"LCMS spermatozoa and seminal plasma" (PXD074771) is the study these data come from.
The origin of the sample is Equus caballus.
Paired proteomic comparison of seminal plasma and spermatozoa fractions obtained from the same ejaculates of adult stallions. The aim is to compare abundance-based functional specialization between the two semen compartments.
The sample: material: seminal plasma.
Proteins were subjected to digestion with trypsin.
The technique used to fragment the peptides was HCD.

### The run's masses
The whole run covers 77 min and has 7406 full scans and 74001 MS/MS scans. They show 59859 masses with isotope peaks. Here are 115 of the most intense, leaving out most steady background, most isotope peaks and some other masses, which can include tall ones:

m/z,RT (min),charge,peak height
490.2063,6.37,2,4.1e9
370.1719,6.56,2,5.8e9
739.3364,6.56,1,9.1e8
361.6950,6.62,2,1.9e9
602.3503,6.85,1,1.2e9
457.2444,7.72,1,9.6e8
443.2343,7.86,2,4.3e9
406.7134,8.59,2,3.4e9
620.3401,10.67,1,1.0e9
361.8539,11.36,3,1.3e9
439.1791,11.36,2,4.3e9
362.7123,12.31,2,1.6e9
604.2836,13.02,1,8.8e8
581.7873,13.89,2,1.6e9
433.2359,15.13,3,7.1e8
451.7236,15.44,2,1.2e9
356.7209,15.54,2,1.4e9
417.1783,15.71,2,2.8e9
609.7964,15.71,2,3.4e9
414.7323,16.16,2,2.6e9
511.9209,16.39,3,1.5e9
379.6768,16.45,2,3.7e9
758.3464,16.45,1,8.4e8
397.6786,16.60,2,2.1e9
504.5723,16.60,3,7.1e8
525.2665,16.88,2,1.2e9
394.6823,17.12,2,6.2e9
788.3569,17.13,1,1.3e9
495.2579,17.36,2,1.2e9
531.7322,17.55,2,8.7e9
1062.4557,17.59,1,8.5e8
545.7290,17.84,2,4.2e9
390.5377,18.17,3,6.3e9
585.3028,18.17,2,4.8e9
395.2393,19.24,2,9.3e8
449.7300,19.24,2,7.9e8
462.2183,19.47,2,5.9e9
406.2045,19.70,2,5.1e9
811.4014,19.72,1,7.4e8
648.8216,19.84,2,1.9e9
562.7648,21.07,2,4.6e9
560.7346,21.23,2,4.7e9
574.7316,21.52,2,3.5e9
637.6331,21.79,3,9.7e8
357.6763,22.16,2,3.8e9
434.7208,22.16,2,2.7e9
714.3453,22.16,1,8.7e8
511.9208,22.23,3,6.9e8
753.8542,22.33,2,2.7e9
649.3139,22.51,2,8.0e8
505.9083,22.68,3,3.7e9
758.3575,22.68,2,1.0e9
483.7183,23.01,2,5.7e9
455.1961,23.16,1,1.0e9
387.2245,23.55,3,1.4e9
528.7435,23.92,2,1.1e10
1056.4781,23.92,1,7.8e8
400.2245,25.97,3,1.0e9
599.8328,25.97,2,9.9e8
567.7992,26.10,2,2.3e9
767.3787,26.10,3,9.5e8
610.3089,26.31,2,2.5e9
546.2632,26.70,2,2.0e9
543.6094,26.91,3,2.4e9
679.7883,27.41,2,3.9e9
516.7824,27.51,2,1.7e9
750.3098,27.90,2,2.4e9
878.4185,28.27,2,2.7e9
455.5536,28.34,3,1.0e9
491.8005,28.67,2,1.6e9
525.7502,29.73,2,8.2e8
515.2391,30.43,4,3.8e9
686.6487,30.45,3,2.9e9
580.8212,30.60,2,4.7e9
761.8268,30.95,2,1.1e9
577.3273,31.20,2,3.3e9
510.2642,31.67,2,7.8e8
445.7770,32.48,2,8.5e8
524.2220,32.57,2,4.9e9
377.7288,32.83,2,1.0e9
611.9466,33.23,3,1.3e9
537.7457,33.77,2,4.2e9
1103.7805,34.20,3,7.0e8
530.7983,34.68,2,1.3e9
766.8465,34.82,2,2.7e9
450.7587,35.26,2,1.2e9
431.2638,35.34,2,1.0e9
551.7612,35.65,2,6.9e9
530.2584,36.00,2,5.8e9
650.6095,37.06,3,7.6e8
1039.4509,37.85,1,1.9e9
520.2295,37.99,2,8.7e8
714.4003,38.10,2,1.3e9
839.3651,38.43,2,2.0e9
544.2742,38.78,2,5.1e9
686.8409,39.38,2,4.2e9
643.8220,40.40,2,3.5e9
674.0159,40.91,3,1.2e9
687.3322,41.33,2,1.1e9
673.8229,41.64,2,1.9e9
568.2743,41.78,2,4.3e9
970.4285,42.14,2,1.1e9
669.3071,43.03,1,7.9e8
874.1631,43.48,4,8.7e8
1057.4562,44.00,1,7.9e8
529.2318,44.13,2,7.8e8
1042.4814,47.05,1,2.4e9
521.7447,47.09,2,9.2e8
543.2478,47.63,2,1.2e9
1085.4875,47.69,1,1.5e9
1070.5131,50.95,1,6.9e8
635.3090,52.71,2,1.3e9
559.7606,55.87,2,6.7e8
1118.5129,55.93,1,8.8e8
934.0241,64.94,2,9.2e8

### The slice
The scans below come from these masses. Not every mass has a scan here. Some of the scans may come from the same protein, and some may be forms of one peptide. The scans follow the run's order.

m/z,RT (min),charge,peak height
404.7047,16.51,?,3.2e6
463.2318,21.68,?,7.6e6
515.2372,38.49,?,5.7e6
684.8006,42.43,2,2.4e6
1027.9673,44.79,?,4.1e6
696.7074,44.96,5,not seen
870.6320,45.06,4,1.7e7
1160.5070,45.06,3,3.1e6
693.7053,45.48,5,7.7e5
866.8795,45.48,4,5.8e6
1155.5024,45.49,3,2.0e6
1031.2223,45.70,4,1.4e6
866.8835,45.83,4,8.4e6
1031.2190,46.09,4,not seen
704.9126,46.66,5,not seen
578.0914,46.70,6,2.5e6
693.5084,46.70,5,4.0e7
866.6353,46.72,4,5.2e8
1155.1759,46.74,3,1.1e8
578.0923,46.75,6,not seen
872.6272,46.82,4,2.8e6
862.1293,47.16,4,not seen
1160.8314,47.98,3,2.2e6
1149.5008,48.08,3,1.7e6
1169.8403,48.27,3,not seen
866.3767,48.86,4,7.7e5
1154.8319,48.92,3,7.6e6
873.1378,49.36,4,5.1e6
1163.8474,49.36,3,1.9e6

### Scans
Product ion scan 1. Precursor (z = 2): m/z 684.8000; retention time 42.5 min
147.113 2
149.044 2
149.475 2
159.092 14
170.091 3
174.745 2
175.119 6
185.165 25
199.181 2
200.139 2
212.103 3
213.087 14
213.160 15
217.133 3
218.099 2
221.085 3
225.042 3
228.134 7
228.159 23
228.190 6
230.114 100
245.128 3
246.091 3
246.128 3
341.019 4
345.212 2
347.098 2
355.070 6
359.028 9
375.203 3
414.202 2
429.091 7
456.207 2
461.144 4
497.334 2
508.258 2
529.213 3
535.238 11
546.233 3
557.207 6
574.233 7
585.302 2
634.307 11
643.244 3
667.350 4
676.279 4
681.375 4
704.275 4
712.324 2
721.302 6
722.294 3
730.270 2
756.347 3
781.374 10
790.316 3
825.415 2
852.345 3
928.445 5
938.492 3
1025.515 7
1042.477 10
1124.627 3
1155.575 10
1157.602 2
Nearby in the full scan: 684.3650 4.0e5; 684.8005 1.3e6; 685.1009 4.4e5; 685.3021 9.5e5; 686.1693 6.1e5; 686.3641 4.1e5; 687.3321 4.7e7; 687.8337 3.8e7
Proposed sequence: C(+57.02)GENLFMSSIPN
Confidence: 99%
Protein: Cysteine-rich secretory protein 3 (CRISP3, O19010)
Fragment annotation: y2 at 230.114, b3 at 347.098, b4 at 461.144, b5 at 574.233, b6 at 721.302, b7 at 852.345, y2-H2O at 212.103, y2-NH3 at 213.087, b5-NH3 at 557.207, b6-NH3 at 704.275, a5 at 546.233, parent-NH3++ at 676.279, NLF internal at 375.203, GENL internal at 414.202

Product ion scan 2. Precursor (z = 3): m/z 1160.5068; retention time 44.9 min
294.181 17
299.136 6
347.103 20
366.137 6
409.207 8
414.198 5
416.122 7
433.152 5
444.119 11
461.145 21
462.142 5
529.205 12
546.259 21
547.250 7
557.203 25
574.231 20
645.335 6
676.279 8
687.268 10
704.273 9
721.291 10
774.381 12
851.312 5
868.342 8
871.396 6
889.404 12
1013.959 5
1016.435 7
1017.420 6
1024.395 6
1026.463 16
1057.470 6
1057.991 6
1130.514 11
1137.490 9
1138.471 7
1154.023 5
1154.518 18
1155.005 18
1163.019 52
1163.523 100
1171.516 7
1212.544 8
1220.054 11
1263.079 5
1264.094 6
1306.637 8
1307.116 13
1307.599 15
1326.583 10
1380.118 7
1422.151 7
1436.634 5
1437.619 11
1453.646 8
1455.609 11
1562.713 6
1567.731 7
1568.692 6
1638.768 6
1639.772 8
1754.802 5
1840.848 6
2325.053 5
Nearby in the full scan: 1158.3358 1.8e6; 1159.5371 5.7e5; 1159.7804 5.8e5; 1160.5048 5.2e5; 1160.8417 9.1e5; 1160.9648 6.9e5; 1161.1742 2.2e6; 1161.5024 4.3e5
Compared with scan 1, the neutral mass is about 2110.91 Da heavier. The peaks in common include that scan's b3, b4, b5 and b6.
Proposed sequence: C(+57.02)GENLFM(+15.99)SSIPNSWSDAIQNWHDEVHDFK
Confidence: 99%
Protein: Cysteine-rich secretory protein 3 (CRISP3, O19010)
Fragment annotation: y2 at 294.181, y3 at 409.207, y5 at 645.335, y6 at 774.381, y7 at 889.404, y8 at 1026.463, y9 at 1212.544, y10 at 1326.583, y12 at 1567.731, y13 at 1638.768, y15 at 1840.848, y16++ at 1013.959, y17++ at 1057.470, y19 at 2325.053, y19++ at 1163.019, y21++ at 1263.079, y23++ at 1380.118, y24++ at 1453.646, b3 at 347.103, b4 at 461.145, b5 at 574.231, b6 at 721.291, b7 at 868.342, y7-H2O at 871.396, y11-H2O at 1436.634, y11-NH3 at 1437.619, y19-H2O++ at 1154.023, b4-NH3 at 444.119, b5-NH3 at 557.203, b6-NH3 at 704.273, b7-NH3 at 851.312, b9-H2O at 1024.395, a4 at 433.152, parent-H2O+++ at 1154.518, PNS internal at 299.136, GENL internal at 414.198, y19++ iso1 at 1163.523, y13 iso1 at 1639.772

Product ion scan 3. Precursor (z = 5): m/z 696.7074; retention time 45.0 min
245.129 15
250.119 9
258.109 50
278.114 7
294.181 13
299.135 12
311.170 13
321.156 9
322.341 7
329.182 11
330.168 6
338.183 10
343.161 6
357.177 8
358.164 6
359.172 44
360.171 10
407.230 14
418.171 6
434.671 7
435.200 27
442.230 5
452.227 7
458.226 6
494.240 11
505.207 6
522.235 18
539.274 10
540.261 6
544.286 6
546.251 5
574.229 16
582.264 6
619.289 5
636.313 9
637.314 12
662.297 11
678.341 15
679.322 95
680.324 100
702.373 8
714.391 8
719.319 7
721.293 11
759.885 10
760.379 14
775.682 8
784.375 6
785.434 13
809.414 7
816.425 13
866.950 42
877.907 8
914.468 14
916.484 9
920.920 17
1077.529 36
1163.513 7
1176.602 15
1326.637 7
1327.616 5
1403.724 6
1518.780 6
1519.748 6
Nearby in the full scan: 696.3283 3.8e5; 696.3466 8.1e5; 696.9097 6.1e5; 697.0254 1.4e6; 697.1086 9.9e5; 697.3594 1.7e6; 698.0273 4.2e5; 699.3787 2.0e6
Same neutral mass as scan 2, at another charge and at about the same time. The peaks in common include scan 2's b5, b6 and y2.
Proposed sequence: C(+57.02)GENLFM(+15.99)SSIPNSWSDAIQNWHDEVHDFK
Confidence: 60%
Close rivals: something else, probability 40%
Protein: Cysteine-rich secretory protein 3 (CRISP3, O19010), if the peptide is right
Fragment annotation: y2 at 294.181, y12++ at 784.375, y15++ at 920.920, y19+++ at 775.682, b5 at 574.229, b6 at 721.293, y11-NH3++ at 719.319
Probable second peptide in the scan: ADAVTLDGGLVYEAGLHPYK (3+, m/z 697.03): b3 at 258.109, b4 at 357.177, y3 at 407.230, b5 at 458.226, y4 at 544.286, y6 at 714.391, y7 at 785.434, y8 at 914.468, y9 at 1077.529, y10 at 1176.602, y13 at 1403.724

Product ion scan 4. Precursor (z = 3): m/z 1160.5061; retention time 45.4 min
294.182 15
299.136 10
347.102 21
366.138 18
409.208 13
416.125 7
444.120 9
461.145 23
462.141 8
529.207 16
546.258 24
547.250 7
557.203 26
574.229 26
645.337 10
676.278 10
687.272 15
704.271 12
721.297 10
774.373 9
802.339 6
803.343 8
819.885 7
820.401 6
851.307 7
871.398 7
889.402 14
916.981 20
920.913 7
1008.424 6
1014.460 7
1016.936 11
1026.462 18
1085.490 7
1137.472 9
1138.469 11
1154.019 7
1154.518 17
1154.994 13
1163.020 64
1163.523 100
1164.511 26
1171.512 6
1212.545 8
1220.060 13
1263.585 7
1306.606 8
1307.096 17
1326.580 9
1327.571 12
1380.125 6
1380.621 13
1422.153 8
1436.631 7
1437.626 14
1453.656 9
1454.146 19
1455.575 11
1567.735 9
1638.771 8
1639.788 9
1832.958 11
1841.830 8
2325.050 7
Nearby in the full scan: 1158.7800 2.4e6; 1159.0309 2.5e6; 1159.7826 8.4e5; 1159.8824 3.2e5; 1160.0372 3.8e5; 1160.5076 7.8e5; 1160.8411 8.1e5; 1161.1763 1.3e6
The same precursor as scan 2. Shared peaks include that scan's y9, y10, y12, y13, y19, y19++, y23++ and y24++.
Proposed sequence: C(+57.02)GENLFM(+15.99)SSIPNSWSDAIQNWHDEVHDFK
Confidence: 99%
Protein: Cysteine-rich secretory protein 3 (CRISP3, O19010)
Fragment annotation: y2 at 294.182, y3 at 409.208, y4 at 546.258, y5 at 645.337, y6 at 774.373, y7 at 889.402, y8 at 1026.462, y9 at 1212.545, y10 at 1326.580, y12 at 1567.735, y13 at 1638.771, y13++ at 819.885, y15++ at 920.913, y19 at 2325.050, y19++ at 1163.020, y22++ at 1306.606, y23++ at 1380.125, y24++ at 1453.656, b3 at 347.102, b4 at 461.145, b5 at 574.229, b6 at 721.297, y7-H2O at 871.398, y11-H2O at 1436.631, y11-NH3 at 1437.626, y19-H2O++ at 1154.019, b4-NH3 at 444.120, b5-NH3 at 557.203, b6-NH3 at 704.271, b7-NH3 at 851.307, b10-H2O at 1137.472, b10-NH3 at 1138.469, parent-H2O+++ at 1154.518, PNS internal at 299.136, PNSWSD internal at 687.272, y19++ iso1 at 1163.523, y23++ iso1 at 1380.621, y24++ iso1 at 1454.146, y13 iso1 at 1639.788

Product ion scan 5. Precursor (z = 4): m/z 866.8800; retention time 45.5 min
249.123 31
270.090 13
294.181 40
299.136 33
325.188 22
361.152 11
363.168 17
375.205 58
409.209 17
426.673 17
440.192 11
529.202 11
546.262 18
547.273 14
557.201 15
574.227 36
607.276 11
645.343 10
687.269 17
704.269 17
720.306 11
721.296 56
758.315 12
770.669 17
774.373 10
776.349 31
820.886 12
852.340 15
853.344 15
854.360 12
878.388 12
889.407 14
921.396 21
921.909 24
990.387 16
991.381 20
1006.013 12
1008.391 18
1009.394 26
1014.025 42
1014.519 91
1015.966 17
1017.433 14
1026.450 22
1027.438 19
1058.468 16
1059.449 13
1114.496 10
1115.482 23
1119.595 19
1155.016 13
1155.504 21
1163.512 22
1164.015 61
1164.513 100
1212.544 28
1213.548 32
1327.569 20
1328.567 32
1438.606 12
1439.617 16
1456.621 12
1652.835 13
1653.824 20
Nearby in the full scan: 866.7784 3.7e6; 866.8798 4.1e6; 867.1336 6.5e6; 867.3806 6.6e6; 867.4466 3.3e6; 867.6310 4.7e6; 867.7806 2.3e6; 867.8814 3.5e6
Relative to scan 4, the neutral mass is about 15.01 Da lighter. Recurring here: that scan's y2, y3, y4, y5, y6, y7, y8 and y9.
Proposed sequence: C(+57.02)GENLFMSSIPNSWSDAIQN(+0.98)WHDEVHDFK
Confidence: 95%
Protein: Cysteine-rich secretory protein 3 (CRISP3, O19010)
Fragment annotation: y2 at 294.181, y3 at 409.209, y4 at 546.262, y5 at 645.343, y6 at 774.373, y7 at 889.407, y8 at 1026.450, y9 at 1212.544, y10 at 1327.569, y15++ at 921.396, y19++ at 1163.512, b5 at 574.227, b6 at 721.296, b7 at 852.340, y11-NH3 at 1438.606, y12-NH3++ at 776.349, b5-NH3 at 557.201, b6-NH3 at 704.269, b9-H2O at 1008.391, parent+++ at 1155.504, PNS internal at 299.136, IPN internal at 325.188, SWS internal at 361.152, NLF internal at 375.205, PNSWSD internal at 687.269, b7 iso1 at 853.344, y9 iso1 at 1213.548, y11-NH3 iso1 at 1439.617

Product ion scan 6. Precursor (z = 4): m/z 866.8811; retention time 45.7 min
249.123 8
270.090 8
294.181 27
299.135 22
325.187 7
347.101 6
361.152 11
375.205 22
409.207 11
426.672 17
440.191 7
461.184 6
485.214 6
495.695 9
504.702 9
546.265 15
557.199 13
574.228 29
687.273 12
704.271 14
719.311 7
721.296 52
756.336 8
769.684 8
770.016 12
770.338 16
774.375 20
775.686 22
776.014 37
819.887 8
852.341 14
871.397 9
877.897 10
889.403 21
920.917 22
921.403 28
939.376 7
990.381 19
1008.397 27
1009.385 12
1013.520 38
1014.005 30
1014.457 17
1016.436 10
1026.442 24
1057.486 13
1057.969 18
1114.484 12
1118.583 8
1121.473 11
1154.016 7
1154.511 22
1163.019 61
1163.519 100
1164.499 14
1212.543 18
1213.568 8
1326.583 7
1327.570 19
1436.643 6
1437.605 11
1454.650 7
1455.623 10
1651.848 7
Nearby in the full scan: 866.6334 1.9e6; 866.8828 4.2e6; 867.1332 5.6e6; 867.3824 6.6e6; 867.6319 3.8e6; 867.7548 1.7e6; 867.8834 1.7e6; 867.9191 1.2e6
Proposed sequence: C(+57.02)GENLFMSSIPNSWSDAIQNWHDEVHDFK picked at isotope +1
Confidence: 40%
Close rivals: C(+57.02)GENLFMSSIPNSWSDAIQN(+0.98)WHDEVHDFK, probability 25%; C(+57.02)GENLFMSSIPN(+0.98)SWSDAIQNWHDEVHDFK, probability 5%; C(+57.02)GENLFMSSIPNSWSDAIQ(+0.98)NWHDEVHDFK, probability 5%; something else, probability 25%
Protein: Cysteine-rich secretory protein 3 (CRISP3, O19010), if the peptide is right
Fragment annotation, taking the likeliest candidate: y2 at 294.181, y3 at 409.207, y4 at 546.265, y6 at 774.375, y7 at 889.403, y9 at 1212.543, y10 at 1326.583, y11 at 1454.650, y13++ at 819.887, y15++ at 920.917, y18++ at 1114.484, y19++ at 1163.019, y19+++ at 775.686, y22+++ at 871.397, b3 at 347.101, b5 at 574.228, b6 at 721.296, b7 at 852.341, b8 at 939.376, b13 at 1437.605, y11-H2O at 1436.643, y11-NH3++ at 719.311, y19-H2O++ at 1154.016, y19-NH3++ at 1154.511, b5-NH3 at 557.199, b6-NH3 at 704.271, b9-H2O at 1008.397, b9-NH3 at 1009.385, b10-H2O at 1121.473, PNS internal at 299.135, IPN internal at 325.187, SWS internal at 361.152, NLF internal at 375.205, PNSW internal at 485.214, PNSWSD internal at 687.273, y19+++ iso1 at 776.014, y19++ iso1 at 1163.519

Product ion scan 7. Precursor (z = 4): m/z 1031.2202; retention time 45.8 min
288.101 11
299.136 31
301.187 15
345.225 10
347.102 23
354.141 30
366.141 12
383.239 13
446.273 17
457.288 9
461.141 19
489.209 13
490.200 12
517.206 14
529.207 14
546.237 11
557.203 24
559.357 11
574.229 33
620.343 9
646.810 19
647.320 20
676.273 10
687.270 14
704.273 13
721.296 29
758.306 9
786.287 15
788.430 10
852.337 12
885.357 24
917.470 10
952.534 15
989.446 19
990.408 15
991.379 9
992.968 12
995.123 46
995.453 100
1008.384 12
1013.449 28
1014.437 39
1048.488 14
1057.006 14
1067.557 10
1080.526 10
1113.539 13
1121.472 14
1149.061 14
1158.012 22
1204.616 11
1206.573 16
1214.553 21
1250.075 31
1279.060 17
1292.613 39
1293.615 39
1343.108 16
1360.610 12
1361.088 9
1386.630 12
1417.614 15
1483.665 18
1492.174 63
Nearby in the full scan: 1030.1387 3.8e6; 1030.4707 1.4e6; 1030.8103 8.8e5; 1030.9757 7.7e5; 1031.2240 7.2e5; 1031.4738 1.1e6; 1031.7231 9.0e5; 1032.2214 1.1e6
Compared with scan 1, this peptide measures about 2753.27 Da heavier. Shared peaks include that scan's b3, b4, b5, b6 and b7.
Proposed sequence: C(+57.02)GENLFMSSIPNSWSDAIQNWHDEVHDFK(+57.02)YGVGPK
Confidence: 75%
Close rivals: something else, probability 25%
Protein: Cysteine-rich secretory protein 3 (CRISP3, O19010), if the peptide is right
Fragment annotation: y3 at 301.187, y6 at 620.343, y8 at 952.534, y9 at 1067.557, y10 at 1204.616, y16++ at 992.968, y17++ at 1057.006, y18++ at 1113.539, y19++ at 1149.061, y20++ at 1206.573, y21++ at 1250.075, y22++ at 1343.108, y23++ at 1386.630, y25++ at 1492.174, y25+++ at 995.123, b3 at 347.102, b4 at 461.141, b5 at 574.229, b6 at 721.296, b7 at 852.337, y7-NH3 at 788.430, y17-NH3++ at 1048.488, y25-NH3++ at 1483.665, b5-NH3 at 557.203, b6-NH3 at 704.273, b9-H2O at 1008.384, b10-H2O at 1121.472, b22-H2O++ at 1279.060, a5 at 546.237, PNS internal at 299.136, PNSWSD internal at 687.270, y25+++ iso1 at 995.453

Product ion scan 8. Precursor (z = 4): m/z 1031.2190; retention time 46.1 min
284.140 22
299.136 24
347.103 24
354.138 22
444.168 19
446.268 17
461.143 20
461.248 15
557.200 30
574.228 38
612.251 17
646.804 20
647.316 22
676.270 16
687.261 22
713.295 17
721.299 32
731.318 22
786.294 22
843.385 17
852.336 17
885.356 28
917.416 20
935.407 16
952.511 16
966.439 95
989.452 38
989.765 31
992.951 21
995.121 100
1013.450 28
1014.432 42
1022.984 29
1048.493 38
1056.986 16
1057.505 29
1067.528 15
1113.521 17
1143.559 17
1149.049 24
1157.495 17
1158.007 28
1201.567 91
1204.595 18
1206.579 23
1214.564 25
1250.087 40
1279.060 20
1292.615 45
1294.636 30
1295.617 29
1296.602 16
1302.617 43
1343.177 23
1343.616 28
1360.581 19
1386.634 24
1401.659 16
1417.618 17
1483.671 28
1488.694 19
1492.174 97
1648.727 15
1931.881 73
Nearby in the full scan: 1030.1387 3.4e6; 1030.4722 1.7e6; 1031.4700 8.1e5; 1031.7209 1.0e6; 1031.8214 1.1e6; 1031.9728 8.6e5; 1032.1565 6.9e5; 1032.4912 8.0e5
Proposed sequence: C(+57.02)GENLFMSSIPNSWSDAIQNWHDEVHDFK(+57.02)YGVGPK
Confidence: 35%
Close rivals: something else, probability 65%
Protein: Cysteine-rich secretory protein 3 (CRISP3, O19010), if the peptide is right
Fragment annotation: y8 at 952.511, y9 at 1067.528, y10 at 1204.595, y16++ at 992.951, y17++ at 1056.986, y18++ at 1113.521, y19++ at 1149.049, y20++ at 1206.579, y21++ at 1250.087, y23++ at 1386.634, y25++ at 1492.174, y25+++ at 995.121, b3 at 347.103, b4 at 461.143, b5 at 574.228, b6 at 721.299, b7 at 852.336, y17-NH3++ at 1048.493, y25-NH3++ at 1483.671, b5-NH3 at 557.200, b22-H2O++ at 1279.060

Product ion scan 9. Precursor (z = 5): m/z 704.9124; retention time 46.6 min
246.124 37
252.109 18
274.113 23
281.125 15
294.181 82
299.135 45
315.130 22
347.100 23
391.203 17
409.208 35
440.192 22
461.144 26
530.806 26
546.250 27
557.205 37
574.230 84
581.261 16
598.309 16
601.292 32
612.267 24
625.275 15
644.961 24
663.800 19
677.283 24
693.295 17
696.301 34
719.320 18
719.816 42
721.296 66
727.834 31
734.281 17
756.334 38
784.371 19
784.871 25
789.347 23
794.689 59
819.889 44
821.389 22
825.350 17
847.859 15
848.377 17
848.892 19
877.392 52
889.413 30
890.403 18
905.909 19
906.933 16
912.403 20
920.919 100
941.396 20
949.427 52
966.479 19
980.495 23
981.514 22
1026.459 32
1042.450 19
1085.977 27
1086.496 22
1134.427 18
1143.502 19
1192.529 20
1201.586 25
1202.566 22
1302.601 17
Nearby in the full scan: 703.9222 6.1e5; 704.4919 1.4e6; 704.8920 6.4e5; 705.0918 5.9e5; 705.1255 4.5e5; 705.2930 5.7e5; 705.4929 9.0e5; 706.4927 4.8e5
Relative to scan 2, this peptide measures about 41.03 Da heavier. Shared peaks include scan 2's b3, b4, b5, b6, y2, y3, y7 and y8.
Proposed sequence: C(+57.02)GENLFMSSIPNSWSD(+57.02)AIQNWHDEVHDFK
Confidence: 70%
Close rivals: something else, probability 30%
Protein: Cysteine-rich secretory protein 3 (CRISP3, O19010), if the peptide is right
Fragment annotation: y2 at 294.181, y3 at 409.208, y7 at 889.413, y8 at 1026.459, y10++ at 663.800, y11++ at 727.834, y12++ at 784.371, y13++ at 819.889, y14++ at 905.909, y15++ at 949.427, y16++ at 1042.450, y17++ at 1085.977, y19+++ at 794.689, y22+++ at 890.403, b3 at 347.100, b4 at 461.144, b5 at 574.230, b6 at 721.296, y3-H2O at 391.203, y11-NH3++ at 719.320, b5-NH3 at 557.205, PNS-H2O internal at 281.125, PNS internal at 299.135, y12++ iso1 at 784.871

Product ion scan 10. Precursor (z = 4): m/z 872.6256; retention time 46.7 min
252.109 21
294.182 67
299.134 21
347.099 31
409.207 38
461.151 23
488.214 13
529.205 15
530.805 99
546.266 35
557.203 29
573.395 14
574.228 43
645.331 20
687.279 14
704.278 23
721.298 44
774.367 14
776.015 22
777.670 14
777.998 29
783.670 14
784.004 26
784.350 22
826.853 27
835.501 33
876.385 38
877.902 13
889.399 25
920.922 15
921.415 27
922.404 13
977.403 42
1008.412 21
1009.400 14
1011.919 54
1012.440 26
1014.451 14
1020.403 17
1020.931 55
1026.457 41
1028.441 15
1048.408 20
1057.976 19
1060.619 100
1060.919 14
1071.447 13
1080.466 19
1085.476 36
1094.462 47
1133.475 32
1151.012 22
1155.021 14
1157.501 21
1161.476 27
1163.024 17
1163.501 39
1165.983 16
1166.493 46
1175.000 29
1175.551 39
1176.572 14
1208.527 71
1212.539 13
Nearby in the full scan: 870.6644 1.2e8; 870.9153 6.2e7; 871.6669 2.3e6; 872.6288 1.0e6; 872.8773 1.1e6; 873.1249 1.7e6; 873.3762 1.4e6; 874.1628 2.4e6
Proposed sequence: C(+57.02)GENLFMSSIPNSWSDAIQNWHDEVHDFK with an aluminium ion in place of three protons (+23.958 Da); the site is not settled
Confidence: 40%
Close rivals: something else, probability 60%
Protein: Cysteine-rich secretory protein 3 (CRISP3, O19010), if the peptide is right
Fragment annotation: y2 at 294.182, y3 at 409.207, y4 at 546.266, y5 at 645.331, y6 at 774.367, y7 at 889.399, y8 at 1026.457, y9 at 1212.539, y19++ at 1175.000, y19+++ at 783.670, b3 at 347.099, b4 at 461.151, b5 at 574.228, b6 at 721.298, y17-NH3++ at 1060.919, y19-H2O++ at 1165.983, y19-NH3++ at 1166.493, b5-NH3 at 557.203, b6-NH3 at 704.278, PNS internal at 299.134, y19+++ iso1 at 784.004

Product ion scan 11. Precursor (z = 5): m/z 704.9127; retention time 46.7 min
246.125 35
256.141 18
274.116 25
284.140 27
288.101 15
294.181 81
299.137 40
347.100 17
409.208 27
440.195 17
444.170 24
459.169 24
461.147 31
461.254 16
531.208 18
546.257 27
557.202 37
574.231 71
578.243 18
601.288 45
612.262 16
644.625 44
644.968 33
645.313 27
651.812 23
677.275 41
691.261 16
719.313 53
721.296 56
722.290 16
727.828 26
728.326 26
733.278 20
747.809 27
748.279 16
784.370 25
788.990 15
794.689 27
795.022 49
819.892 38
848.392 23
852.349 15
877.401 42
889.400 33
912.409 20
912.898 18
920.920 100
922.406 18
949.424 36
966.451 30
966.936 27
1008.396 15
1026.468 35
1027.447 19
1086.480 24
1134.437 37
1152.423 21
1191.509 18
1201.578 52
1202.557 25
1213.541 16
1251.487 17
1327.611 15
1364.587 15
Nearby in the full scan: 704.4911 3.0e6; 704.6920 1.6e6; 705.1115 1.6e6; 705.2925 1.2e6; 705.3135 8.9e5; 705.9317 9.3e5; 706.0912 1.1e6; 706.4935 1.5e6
Proposed sequence: C(+57.02)GENLFMSSIPNSWSD(+57.02)AIQNWHDEVHDFK
Confidence: 40%
Close rivals: C(+57.02)GENLFM(+57.02)SSIPNSWSDAIQNWHDEVHDFK, probability 5%; something else, probability 55%
The peaks do not settle the modification site.
Protein: Cysteine-rich secretory protein 3 (CRISP3, O19010), if the peptide is right
Fragment annotation, taking the likeliest candidate: y2 at 294.181, y3 at 409.208, y4 at 546.257, y7 at 889.400, y8 at 1026.468, y11++ at 727.828, y12++ at 784.370, y13++ at 819.892, y15++ at 949.424, y19++ at 1191.509, y19+++ at 794.689, b3 at 347.100, b4 at 461.147, b5 at 574.231, b6 at 721.296, b7 at 852.349, y11-NH3++ at 719.313, b5-NH3 at 557.202, b9-H2O at 1008.396, PNS internal at 299.137, y11++ iso1 at 728.326, y19+++ iso1 at 795.022

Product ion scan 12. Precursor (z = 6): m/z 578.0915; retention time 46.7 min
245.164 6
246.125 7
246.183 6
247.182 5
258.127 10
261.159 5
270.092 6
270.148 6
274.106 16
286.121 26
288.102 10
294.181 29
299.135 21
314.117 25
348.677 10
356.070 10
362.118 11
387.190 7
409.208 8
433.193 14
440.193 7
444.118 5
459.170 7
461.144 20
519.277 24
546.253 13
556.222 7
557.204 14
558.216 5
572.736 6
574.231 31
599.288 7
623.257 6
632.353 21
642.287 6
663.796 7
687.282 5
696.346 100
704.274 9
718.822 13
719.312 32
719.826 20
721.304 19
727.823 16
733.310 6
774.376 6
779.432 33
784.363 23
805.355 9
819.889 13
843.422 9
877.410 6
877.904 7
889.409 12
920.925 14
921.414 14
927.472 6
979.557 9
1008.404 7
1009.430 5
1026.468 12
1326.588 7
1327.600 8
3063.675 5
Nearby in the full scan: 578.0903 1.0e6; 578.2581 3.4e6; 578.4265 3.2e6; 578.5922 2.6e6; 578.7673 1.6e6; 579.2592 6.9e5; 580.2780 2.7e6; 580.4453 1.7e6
Relative to scan 5, this peptide measures about 0.99 Da lighter. The peaks in common include that scan's b5, b6, y2, y3, y6, y7 and y8. Moved by the same mass: scan 5's y10 to 1326.588.
Proposed sequence: C(+57.02)GENLFMSSIPNSWSDAIQNWHDEVHDFK
Confidence: 99%
Protein: Cysteine-rich secretory protein 3 (CRISP3, O19010)
Fragment annotation: y2 at 294.181, y3 at 409.208, y6 at 774.376, y7 at 889.409, y8 at 1026.468, y10 at 1326.588, y10++ at 663.796, y11++ at 727.823, y12++ at 784.363, y13++ at 819.889, y14++ at 877.410, y15++ at 920.925, b4 at 461.144, b5 at 574.231, b6 at 721.304, y8-NH3 at 1009.430, y11-H2O++ at 718.822, y11-NH3++ at 719.312, b4-NH3 at 444.118, b5-H2O at 556.222, b5-NH3 at 557.204, b6-NH3 at 704.274, b9-H2O at 1008.404, SDA internal at 274.106, PNS internal at 299.135, SDAI internal at 387.190, y14++ iso1 at 877.904, y10 iso1 at 1327.600

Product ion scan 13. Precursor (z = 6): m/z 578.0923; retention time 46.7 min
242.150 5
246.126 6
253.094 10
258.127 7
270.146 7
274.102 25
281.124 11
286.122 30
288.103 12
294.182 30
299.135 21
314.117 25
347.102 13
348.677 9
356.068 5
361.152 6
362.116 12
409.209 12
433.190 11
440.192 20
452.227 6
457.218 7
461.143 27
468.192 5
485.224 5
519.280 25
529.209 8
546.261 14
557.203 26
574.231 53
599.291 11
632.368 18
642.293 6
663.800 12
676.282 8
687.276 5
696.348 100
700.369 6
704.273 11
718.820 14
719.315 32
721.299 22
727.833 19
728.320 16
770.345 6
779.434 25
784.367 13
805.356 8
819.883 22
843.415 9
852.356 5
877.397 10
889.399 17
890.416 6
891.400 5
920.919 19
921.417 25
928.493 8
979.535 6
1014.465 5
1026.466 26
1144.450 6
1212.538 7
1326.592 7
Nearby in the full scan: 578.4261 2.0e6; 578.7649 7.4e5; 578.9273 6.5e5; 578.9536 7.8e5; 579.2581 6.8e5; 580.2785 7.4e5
Same precursor as scan 12 and at about the same time. Shared peaks include that scan's y8, y10, y10++, y11++, y12++, y13++, y14++ and y15++.
Proposed sequence: C(+57.02)GENLFMSSIPNSWSDAIQNWHDEVHDFK
Confidence: 99%
Protein: Cysteine-rich secretory protein 3 (CRISP3, O19010)
Fragment annotation: y2 at 294.182, y3 at 409.209, y4 at 546.261, y7 at 889.399, y8 at 1026.466, y9 at 1212.538, y10 at 1326.592, y10++ at 663.800, y11++ at 727.833, y12++ at 784.367, y13++ at 819.883, y14++ at 877.397, y15++ at 920.919, b3 at 347.102, b4 at 461.143, b5 at 574.231, b6 at 721.299, y11-H2O++ at 718.820, y11-NH3++ at 719.315, b5-NH3 at 557.203, b6-NH3 at 704.273, IQ internal at 242.150, HD internal at 253.094, SDA internal at 274.102, PNS-H2O internal at 281.124, PNS internal at 299.135, SWS internal at 361.152, PNSWSD internal at 687.276, y15++ iso1 at 921.417

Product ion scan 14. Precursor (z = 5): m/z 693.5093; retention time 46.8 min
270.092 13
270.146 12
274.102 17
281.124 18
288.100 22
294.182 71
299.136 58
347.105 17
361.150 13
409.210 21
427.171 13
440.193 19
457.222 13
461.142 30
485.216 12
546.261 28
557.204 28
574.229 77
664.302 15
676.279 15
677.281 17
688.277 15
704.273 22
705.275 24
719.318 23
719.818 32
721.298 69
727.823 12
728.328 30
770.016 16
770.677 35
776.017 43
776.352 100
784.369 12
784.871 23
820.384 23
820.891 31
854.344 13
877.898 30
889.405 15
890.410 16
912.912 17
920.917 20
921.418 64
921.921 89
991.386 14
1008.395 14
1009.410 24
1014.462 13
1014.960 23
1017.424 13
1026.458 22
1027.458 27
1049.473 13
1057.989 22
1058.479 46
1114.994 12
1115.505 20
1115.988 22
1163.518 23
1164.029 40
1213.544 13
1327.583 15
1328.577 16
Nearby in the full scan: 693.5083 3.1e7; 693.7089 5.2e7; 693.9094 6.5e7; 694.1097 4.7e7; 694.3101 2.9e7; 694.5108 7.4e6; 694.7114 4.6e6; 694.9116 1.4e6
Same neutral mass as scan 13, in a different charge state and at about the same time. The peaks in common include that scan's y2, y3, y4, y7, y8, y11++, y12++ and y15++.
Proposed sequence: C(+57.02)GENLFMSSIPNSWSDAIQNWHDEVHDFK
Confidence: 90%
Protein: Cysteine-rich secretory protein 3 (CRISP3, O19010)
Fragment annotation: y2 at 294.182, y3 at 409.210, y4 at 546.261, y7 at 889.405, y8 at 1026.458, y11++ at 727.823, y12++ at 784.369, y15++ at 920.917, b3 at 347.105, b4 at 461.142, b5 at 574.229, b6 at 721.298, y11-NH3++ at 719.318, b5-NH3 at 557.204, b6-NH3 at 704.273, b9-H2O at 1008.395, SDA internal at 274.102, PNS-H2O internal at 281.124, PNS internal at 299.136, SWS internal at 361.150, PNSW internal at 485.216, y11-NH3++ iso1 at 719.818, y7 iso1 at 890.410, y8 iso1 at 1027.458

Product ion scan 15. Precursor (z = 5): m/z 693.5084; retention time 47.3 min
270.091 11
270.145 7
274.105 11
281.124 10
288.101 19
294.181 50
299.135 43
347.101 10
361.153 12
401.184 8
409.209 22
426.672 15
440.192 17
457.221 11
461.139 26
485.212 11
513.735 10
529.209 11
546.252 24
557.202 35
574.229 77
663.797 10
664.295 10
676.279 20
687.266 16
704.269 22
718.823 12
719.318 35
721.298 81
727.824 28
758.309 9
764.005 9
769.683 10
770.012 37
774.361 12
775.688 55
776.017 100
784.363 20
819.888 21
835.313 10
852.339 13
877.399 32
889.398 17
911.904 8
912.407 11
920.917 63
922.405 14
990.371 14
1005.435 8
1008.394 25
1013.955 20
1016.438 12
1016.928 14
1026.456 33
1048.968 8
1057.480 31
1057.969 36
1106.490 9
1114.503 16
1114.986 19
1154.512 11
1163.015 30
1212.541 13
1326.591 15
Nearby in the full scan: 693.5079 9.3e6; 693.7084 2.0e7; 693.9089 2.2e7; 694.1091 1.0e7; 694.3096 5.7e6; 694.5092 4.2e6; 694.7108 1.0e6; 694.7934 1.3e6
The same neutral mass as scan 12, at another charge. Recurring here: that scan's y8, y10, y10++, y11++, y12++, y13++, y14++ and y15++.
Proposed sequence: C(+57.02)GENLFMSSIPNSWSDAIQNWHDEVHDFK
Confidence: 99%
Protein: Cysteine-rich secretory protein 3 (CRISP3, O19010)
Fragment annotation: y2 at 294.181, y3 at 409.209, y7 at 889.398, y8 at 1026.456, y8++ at 513.735, y9 at 1212.541, y10 at 1326.591, y10++ at 663.797, y11++ at 727.824, y12++ at 784.363, y13++ at 819.888, y14++ at 877.399, y15++ at 920.917, y16++ at 1013.955, y17++ at 1057.480, y18++ at 1114.503, y19++ at 1163.015, y19+++ at 775.688, b3 at 347.101, b4 at 461.139, b5 at 574.229, b6 at 721.298, b7 at 852.339, y11-H2O++ at 718.823, y11-NH3++ at 719.318, y15-H2O++ at 911.904, y15-NH3++ at 912.407, y16-NH3++ at 1005.435, y17-NH3++ at 1048.968, y19-NH3++ at 1154.512, b5-NH3 at 557.202, b6-NH3 at 704.269, b7-NH3 at 835.313, b9-H2O at 1008.394, SDA internal at 274.105, PNS-H2O internal at 281.124, PNS internal at 299.135, SWS internal at 361.153, PNSW internal at 485.212, y10++ iso1 at 664.295, y19+++ iso1 at 776.017

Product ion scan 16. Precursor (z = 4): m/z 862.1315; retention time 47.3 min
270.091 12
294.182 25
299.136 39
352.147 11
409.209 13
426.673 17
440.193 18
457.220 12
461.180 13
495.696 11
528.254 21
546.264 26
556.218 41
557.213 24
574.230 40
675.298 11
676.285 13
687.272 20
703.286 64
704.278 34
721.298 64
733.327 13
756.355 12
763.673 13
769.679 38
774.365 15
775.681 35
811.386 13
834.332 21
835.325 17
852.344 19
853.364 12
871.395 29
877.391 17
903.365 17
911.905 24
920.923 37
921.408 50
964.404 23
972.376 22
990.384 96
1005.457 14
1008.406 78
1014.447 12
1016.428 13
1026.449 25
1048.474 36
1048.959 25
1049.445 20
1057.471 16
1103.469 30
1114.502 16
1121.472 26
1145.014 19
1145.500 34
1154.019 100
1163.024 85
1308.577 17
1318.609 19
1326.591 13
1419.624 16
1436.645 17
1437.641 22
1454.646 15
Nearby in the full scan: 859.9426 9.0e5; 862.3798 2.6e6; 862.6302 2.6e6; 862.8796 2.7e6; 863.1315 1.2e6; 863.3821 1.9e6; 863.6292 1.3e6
Compared with scan 12, this peptide measures about 18.01 Da lighter. The peaks in common include scan 12's b6, y2, y3, y6, y8, y10, y14++ and y15++.
Proposed sequence: C(+57.02)GENLFMS(-18.01)SIPNSWSDAIQNWHDEVHDFK
Confidence: 60%
Close rivals: C(+57.02)GENLFMSS(-18.01)IPNSWSDAIQNWHDEVHDFK, probability 30%
The peaks do not settle the modification site.
Protein: Cysteine-rich secretory protein 3 (CRISP3, O19010)
Fragment annotation, taking the likeliest candidate: y2 at 294.182, y3 at 409.209, y4 at 546.264, y6 at 774.365, y8 at 1026.449, y10 at 1326.591, y11 at 1454.646, y14++ at 877.391, y15++ at 920.923, y17++ at 1057.471, y18++ at 1114.502, y19++ at 1163.024, y19+++ at 775.681, y24++ at 1436.645, b5 at 574.230, b6 at 721.298, b7 at 852.344, b9 at 1008.406, b10 at 1121.472, b13 at 1419.624, y4-H2O at 528.254, y6-H2O at 756.355, y7-H2O at 871.395, y10-H2O at 1308.577, y11-NH3 at 1437.641, y13-NH3++ at 811.386, y15-H2O++ at 911.905, y16-NH3++ at 1005.457, y17-H2O++ at 1048.474, y17-NH3++ at 1048.959, y19-H2O++ at 1154.019, b5-H2O at 556.218, b5-NH3 at 557.213, b6-H2O at 703.286, b6-NH3 at 704.278, b7-H2O at 834.332, b7-NH3 at 835.325, b8-H2O at 903.365, b9-H2O at 990.384, b10-H2O at 1103.469, PNS internal at 299.136, PNSWSD internal at 687.272

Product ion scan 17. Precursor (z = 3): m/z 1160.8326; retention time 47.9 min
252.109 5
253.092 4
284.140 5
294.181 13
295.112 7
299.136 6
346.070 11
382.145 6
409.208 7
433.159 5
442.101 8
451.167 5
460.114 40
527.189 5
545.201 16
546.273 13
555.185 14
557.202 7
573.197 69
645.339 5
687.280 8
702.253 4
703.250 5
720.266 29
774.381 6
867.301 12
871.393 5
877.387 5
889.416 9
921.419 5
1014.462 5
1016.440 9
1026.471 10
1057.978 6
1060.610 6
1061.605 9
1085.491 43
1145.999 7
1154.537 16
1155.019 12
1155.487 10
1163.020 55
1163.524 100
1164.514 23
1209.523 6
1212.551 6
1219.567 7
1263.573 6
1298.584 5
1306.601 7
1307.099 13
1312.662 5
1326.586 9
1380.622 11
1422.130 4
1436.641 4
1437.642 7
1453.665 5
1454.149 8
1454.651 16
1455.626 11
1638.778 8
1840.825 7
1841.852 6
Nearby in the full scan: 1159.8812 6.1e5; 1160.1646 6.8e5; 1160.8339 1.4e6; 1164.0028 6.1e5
Against scan 2, the neutral mass is about 0.98 Da heavier. Recurring here: scan 2's y5, y6, y7, y8, y9, y10, y13 and y15. Shifted by that mass, divided by the ion's charge: that scan's y19++ to 1163.524, y21++ to 1263.573, y23++ to 1380.622, y24++ to 1454.149.
Proposed sequence: C(+57.02)GENLFM(+15.99)SSIPN(+0.98)SWSDAIQNWHDEVHDFK
Confidence: 60%
Close rivals: something else, probability 40%
Protein: Cysteine-rich secretory protein 3 (CRISP3, O19010), if the peptide is right
Fragment annotation: y2 at 294.181, y3 at 409.208, y4 at 546.273, y5 at 645.339, y6 at 774.381, y7 at 889.416, y8 at 1026.471, y9 at 1212.551, y10 at 1326.586, y11 at 1454.651, y13 at 1638.778, y14++ at 877.387, y15 at 1840.825, y19++ at 1163.524, y21++ at 1263.573, y22++ at 1307.099, y23++ at 1380.622, y24++ at 1454.149, b10 at 1155.487, y7-H2O at 871.393, y11-H2O at 1436.641, y11-NH3 at 1437.642, y19-NH3++ at 1155.019, y22-NH3++ at 1298.584, b5-NH3 at 557.202, FM(+15.99)S internal at 382.145

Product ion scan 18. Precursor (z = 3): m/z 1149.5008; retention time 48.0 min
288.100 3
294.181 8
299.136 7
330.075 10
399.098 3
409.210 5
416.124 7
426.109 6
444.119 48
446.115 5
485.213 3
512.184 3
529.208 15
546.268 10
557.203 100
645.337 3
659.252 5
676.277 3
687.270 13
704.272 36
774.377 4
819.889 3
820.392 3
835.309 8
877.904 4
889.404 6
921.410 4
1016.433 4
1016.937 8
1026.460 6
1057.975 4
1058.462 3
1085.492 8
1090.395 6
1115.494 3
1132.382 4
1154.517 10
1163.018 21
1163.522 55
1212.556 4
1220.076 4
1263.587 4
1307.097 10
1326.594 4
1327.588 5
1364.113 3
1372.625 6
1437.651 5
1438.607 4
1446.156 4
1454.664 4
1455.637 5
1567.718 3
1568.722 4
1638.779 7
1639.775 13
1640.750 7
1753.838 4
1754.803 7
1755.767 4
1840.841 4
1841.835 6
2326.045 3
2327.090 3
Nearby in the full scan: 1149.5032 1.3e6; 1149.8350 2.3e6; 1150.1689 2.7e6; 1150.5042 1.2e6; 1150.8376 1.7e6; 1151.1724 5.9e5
Against scan 12, this peptide measures about 17.02 Da lighter. Shared peaks include scan 12's y2, y3, y6, y7, y8, y10 and y13++. Shifted by that mass: scan 12's b4 to 444.119, b5 to 557.203, b6 to 704.272.
Proposed sequence: C(+57.02)GEN(-17.03)LFMSSIPNSWSDAIQNWHDEVHDFK
Confidence: 50%
Close rivals: something else, probability 50%
Protein: Cysteine-rich secretory protein 3 (CRISP3, O19010), if the peptide is right
Fragment annotation: y2 at 294.181, y3 at 409.210, y4 at 546.268, y5 at 645.337, y6 at 774.377, y7 at 889.404, y8 at 1026.460, y9 at 1212.556, y10 at 1326.594, y11 at 1454.664, y12 at 1567.718, y13 at 1638.779, y13++ at 819.889, y15 at 1840.841, y19++ at 1163.018, b4 at 444.119, b5 at 557.203, b6 at 704.272, b7 at 835.309, y19-NH3++ at 1154.517, b4-H2O at 426.109, a4 at 416.124, a5 at 529.208, a6 at 676.277, PNS internal at 299.136, PNSW internal at 485.213, PNSWSD internal at 687.270, y13++ iso1 at 820.392, y19++ iso1 at 1163.522, y10 iso1 at 1327.588, y12 iso1 at 1568.722, y13 iso1 at 1639.775, y15 iso1 at 1841.835

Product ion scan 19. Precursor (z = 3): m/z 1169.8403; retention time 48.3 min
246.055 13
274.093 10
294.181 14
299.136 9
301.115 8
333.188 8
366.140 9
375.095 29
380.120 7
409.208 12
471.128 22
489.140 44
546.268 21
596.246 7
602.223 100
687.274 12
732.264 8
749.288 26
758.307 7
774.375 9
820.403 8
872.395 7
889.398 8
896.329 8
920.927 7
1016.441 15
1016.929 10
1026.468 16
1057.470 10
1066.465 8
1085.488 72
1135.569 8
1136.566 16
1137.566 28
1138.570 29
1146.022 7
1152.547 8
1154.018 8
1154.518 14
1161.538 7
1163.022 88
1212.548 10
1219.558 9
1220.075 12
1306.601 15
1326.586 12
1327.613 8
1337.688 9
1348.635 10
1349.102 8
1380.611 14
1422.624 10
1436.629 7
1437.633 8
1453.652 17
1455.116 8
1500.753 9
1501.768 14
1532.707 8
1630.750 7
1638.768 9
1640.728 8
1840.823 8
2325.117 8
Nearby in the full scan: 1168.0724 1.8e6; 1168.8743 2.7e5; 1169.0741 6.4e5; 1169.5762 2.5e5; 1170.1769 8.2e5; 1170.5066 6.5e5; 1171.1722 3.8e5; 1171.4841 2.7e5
Relative to scan 2, the neutral mass is about 28.00 Da heavier. Recurring here: scan 2's y8, y9, y10, y13, y15, y17++, y19++ and y24++. Shifted by that mass: scan 2's b3 to 375.095, b4 to 489.140, b5 to 602.223, b6 to 749.288, b7 to 896.329.
Proposed sequence: (+27.99)-C(+57.02)GENLFM(+15.99)SSIPNSWSDAIQNWHDEVHDFK
Confidence: 90%
Protein: Cysteine-rich secretory protein 3 (CRISP3, O19010)
Fragment annotation: y2 at 294.181, y3 at 409.208, y4 at 546.268, y6 at 774.375, y7 at 889.398, y8 at 1026.468, y9 at 1212.548, y10 at 1326.586, y13 at 1638.768, y15 at 1840.823, y15++ at 920.927, y17++ at 1057.470, y19++ at 1163.022, y20++ at 1219.558, y22++ at 1306.601, y24++ at 1453.652, b2 at 246.055, b3 at 375.095, b4 at 489.140, b5 at 602.223, b6 at 749.288, b7 at 896.329, y11-H2O at 1436.629, y11-NH3 at 1437.633, y19-H2O++ at 1154.018, y19-NH3++ at 1154.518, b4-H2O at 471.128, b6-NH3 at 732.264, PNS internal at 299.136, GEN internal at 301.115, PNSWSD internal at 687.274

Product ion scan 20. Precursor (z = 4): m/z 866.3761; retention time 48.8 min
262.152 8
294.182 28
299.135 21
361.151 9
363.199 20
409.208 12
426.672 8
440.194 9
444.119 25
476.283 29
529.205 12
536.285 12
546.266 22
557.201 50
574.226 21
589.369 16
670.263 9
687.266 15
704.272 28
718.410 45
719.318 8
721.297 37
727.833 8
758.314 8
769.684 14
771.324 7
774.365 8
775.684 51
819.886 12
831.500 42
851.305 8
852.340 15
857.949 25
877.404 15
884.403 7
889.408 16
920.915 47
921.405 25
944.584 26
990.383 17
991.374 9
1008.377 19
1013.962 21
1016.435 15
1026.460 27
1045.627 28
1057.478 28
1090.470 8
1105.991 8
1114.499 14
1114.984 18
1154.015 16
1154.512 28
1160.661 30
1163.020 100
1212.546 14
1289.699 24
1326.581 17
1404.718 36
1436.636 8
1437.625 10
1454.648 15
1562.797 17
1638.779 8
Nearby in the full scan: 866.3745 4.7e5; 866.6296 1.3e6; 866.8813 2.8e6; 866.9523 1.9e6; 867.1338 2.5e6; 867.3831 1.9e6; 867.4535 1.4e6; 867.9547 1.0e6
Compared with scan 4, the neutral mass is about 17.02 Da lighter. The peaks in common include scan 4's y7, y8, y9, y10, y13, y13++, y15++ and y19++. Moved by the same mass: that scan's b4 to 444.119, b5 to 557.201, b6 to 704.272.
Proposed sequence: C(+39.99)GENLFM(+15.99)SSIPNSWSDAIQNWHDEVHDFK
Confidence: 70%
Close rivals: something else, probability 30%
Protein: Cysteine-rich secretory protein 3 (CRISP3, O19010), if the peptide is right
Fragment annotation: y2 at 294.182, y3 at 409.208, y4 at 546.266, y7 at 889.408, y8 at 1026.460, y9 at 1212.546, y10 at 1326.581, y11 at 1454.648, y11++ at 727.833, y13 at 1638.779, y13++ at 819.886, y14++ at 877.404, y15++ at 920.915, y16++ at 1013.962, y17++ at 1057.478, y18++ at 1114.499, y19++ at 1163.020, y19+++ at 775.684, b4 at 444.119, b5 at 557.201, b6 at 704.272, b7 at 851.305, y11-H2O at 1436.636, y11-NH3 at 1437.625, y11-NH3++ at 719.318, y18-NH3++ at 1105.991, y19-H2O++ at 1154.015, y19-NH3++ at 1154.512, a5 at 529.205, PNS internal at 299.135, SWS internal at 361.151

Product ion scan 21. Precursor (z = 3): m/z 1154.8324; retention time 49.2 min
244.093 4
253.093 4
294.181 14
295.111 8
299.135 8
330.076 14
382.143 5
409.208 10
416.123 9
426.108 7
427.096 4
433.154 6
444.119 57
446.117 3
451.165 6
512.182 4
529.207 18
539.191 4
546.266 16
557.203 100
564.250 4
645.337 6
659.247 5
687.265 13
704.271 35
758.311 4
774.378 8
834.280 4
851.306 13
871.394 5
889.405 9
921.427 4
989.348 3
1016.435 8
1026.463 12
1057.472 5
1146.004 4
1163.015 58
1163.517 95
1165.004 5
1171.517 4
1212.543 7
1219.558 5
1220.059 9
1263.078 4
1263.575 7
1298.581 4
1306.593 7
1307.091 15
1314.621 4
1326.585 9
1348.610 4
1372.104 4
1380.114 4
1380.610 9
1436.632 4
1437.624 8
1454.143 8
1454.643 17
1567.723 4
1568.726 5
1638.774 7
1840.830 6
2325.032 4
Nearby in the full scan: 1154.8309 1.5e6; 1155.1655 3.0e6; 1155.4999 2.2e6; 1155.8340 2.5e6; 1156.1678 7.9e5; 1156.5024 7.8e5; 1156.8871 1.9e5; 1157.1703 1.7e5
Against scan 4, the neutral mass is about 17.02 Da lighter. Shared peaks include scan 4's y9, y10, y12, y13, y19, y19++, y22++ and y23++. Moved by the same mass: scan 4's b3 to 330.076, b4 to 444.119, b5 to 557.203, b6 to 704.271.
Proposed sequence: C(+39.99)GENLFM(+15.99)SSIPNSWSDAIQNWHDEVHDFK
Confidence: 70%
Close rivals: something else, probability 30%
Protein: Cysteine-rich secretory protein 3 (CRISP3, O19010), if the peptide is right
Fragment annotation: y2 at 294.181, y3 at 409.208, y4 at 546.266, y5 at 645.337, y6 at 774.378, y7 at 889.405, y8 at 1026.463, y9 at 1212.543, y10 at 1326.585, y11 at 1454.643, y12 at 1567.723, y13 at 1638.774, y15 at 1840.830, y17++ at 1057.472, y19 at 2325.032, y19++ at 1163.015, y20++ at 1219.558, y21++ at 1263.078, y22++ at 1306.593, y23++ at 1380.114, b3 at 330.076, b4 at 444.119, b5 at 557.203, b6 at 704.271, b7 at 851.306, y7-H2O at 871.394, y11-H2O at 1436.632, y11-NH3 at 1437.624, b4-H2O at 426.108, b4-NH3 at 427.096, b5-H2O at 539.191, b7-NH3 at 834.280, a4 at 416.123, a5 at 529.207, EN internal at 244.093, HD internal at 253.093, FM(+15.99) internal at 295.111, PNS internal at 299.135, FM(+15.99)S internal at 382.143, y19++ iso1 at 1163.517, y20++ iso1 at 1220.059, y21++ iso1 at 1263.575, y22++ iso1 at 1307.091, y23++ iso1 at 1380.610, y12 iso1 at 1568.726

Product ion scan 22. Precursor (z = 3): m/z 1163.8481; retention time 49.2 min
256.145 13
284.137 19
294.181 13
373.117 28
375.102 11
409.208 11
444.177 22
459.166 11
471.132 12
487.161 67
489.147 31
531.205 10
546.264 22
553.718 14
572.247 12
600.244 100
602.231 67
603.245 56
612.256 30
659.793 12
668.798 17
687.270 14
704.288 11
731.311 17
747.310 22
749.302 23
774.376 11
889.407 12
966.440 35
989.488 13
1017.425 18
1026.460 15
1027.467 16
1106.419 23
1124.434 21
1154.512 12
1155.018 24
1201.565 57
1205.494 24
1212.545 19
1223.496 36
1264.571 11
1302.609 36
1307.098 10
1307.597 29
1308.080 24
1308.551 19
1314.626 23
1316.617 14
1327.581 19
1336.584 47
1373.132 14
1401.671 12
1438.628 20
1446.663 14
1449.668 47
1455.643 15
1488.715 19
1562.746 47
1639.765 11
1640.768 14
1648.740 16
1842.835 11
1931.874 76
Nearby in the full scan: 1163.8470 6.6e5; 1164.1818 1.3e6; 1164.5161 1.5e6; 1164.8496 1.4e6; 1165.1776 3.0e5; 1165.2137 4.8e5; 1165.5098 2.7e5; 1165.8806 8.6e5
Proposed sequence: (+26.02)-C(+57.02)GENLFMSSIPNSWSDAIQNWHDEVHDFK
Confidence: 40%
Close rivals: something else, probability 60%
Protein: Cysteine-rich secretory protein 3 (CRISP3, O19010), if the peptide is right
Fragment annotation: y2 at 294.181, y3 at 409.208, y4 at 546.264, y6 at 774.376, y7 at 889.407, y8 at 1026.460, y9 at 1212.545, b3 at 373.117, b4 at 487.161, b5 at 600.244, b6 at 747.310, y19-NH3++ at 1154.512, a4 at 459.166, a5 at 572.247, PNSWSD internal at 687.270, y8 iso1 at 1027.467, y19-NH3++ iso1 at 1155.018

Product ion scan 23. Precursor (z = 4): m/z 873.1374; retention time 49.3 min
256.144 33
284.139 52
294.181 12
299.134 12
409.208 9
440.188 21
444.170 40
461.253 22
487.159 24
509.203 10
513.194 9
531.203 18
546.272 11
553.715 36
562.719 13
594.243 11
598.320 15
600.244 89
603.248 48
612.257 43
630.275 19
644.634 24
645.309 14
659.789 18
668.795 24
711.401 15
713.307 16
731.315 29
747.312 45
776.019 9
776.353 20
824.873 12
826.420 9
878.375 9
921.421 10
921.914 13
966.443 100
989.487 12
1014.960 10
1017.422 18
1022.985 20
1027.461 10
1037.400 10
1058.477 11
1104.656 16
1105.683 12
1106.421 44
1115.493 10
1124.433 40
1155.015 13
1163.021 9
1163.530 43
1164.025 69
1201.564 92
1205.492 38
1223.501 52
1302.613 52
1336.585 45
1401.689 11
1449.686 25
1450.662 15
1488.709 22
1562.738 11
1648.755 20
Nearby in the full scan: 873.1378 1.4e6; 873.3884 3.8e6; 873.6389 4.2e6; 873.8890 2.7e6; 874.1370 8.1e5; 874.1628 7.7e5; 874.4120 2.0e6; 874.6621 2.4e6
Proposed sequence: (+26.02)-C(+57.02)GENLFMSSIPNSWSDAIQNWHDEVHDFK
Confidence: 35%
Close rivals: something else, probability 65%
Protein: Cysteine-rich secretory protein 3 (CRISP3, O19010), if the peptide is right
Fragment annotation: y2 at 294.181, y3 at 409.208, y4 at 546.272, y19++ at 1163.021, b4 at 487.159, b5 at 600.244, b6 at 747.312

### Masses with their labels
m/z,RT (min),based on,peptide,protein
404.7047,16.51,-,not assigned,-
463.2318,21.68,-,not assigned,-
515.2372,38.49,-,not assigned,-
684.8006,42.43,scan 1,C(+57.02)GENLFMSSIPN,CRISP3
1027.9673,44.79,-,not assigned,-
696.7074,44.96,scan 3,C(+57.02)GENLFM(+15.99)SSIPNSWSDAIQNWHDEVHDFK (uncertain),"CRISP3, if the peptide is right"
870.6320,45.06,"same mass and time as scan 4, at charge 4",C(+57.02)GENLFM(+15.99)SSIPNSWSDAIQNWHDEVHDFK,CRISP3
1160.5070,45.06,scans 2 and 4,C(+57.02)GENLFM(+15.99)SSIPNSWSDAIQNWHDEVHDFK,CRISP3
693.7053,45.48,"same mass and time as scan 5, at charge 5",C(+57.02)GENLFMSSIPNSWSDAIQN(+0.98)WHDEVHDFK,CRISP3
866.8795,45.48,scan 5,C(+57.02)GENLFMSSIPNSWSDAIQN(+0.98)WHDEVHDFK,CRISP3
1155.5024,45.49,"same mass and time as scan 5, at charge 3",C(+57.02)GENLFMSSIPNSWSDAIQN(+0.98)WHDEVHDFK,CRISP3
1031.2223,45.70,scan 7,C(+57.02)GENLFMSSIPNSWSDAIQNWHDEVHDFK(+57.02)YGVGPK (uncertain),"CRISP3, if the peptide is right"
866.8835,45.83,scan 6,C(+57.02)GENLFMSSIPNSWSDAIQNWHDEVHDFK picked at isotope +1 (only a guess),"CRISP3, if the peptide is right"
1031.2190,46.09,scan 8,C(+57.02)GENLFMSSIPNSWSDAIQNWHDEVHDFK(+57.02)YGVGPK (only a guess),"CRISP3, if the peptide is right"
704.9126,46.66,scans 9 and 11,C(+57.02)GENLFMSSIPNSWSD(+57.02)AIQNWHDEVHDFK (uncertain),"CRISP3, if the peptide is right"
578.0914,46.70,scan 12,C(+57.02)GENLFMSSIPNSWSDAIQNWHDEVHDFK,CRISP3
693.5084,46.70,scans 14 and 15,C(+57.02)GENLFMSSIPNSWSDAIQNWHDEVHDFK,CRISP3
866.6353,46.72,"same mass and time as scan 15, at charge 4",C(+57.02)GENLFMSSIPNSWSDAIQNWHDEVHDFK,CRISP3
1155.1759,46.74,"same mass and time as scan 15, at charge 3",C(+57.02)GENLFMSSIPNSWSDAIQNWHDEVHDFK,CRISP3
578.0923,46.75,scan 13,C(+57.02)GENLFMSSIPNSWSDAIQNWHDEVHDFK,CRISP3
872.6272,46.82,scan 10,C(+57.02)GENLFMSSIPNSWSDAIQNWHDEVHDFK with an aluminium ion in place of three protons (+23.958 Da); the site is not settled (only a guess),"CRISP3, if the peptide is right"
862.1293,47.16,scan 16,C(+57.02)GENLFMS(-18.01)SIPNSWSDAIQNWHDEVHDFK (site uncertain),CRISP3
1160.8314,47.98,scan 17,C(+57.02)GENLFM(+15.99)SSIPN(+0.98)SWSDAIQNWHDEVHDFK (uncertain),"CRISP3, if the peptide is right"
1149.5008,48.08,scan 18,C(+57.02)GEN(-17.03)LFMSSIPNSWSDAIQNWHDEVHDFK (uncertain),"CRISP3, if the peptide is right"
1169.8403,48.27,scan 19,(+27.99)-C(+57.02)GENLFM(+15.99)SSIPNSWSDAIQNWHDEVHDFK,CRISP3
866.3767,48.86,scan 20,C(+39.99)GENLFM(+15.99)SSIPNSWSDAIQNWHDEVHDFK (uncertain),"CRISP3, if the peptide is right"
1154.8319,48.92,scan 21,C(+39.99)GENLFM(+15.99)SSIPNSWSDAIQNWHDEVHDFK (uncertain),"CRISP3, if the peptide is right"
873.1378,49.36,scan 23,(+26.02)-C(+57.02)GENLFMSSIPNSWSDAIQNWHDEVHDFK (only a guess),"CRISP3, if the peptide is right"
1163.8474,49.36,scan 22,(+26.02)-C(+57.02)GENLFMSSIPNSWSDAIQNWHDEVHDFK (only a guess),"CRISP3, if the peptide is right"

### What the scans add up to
- Scans 1, 2, 4, 5, 12, 13, 14, 15, 16 and 19: 2 peptides of Cysteine-rich secretory protein 3 (CRISP3, O19010). These scans cover residues 96-124 of its 245 residues. Scans 3, 6, 7, 8, 9, 10, 11, 17, 18, 20, 21, 22 and 23 may belong here too.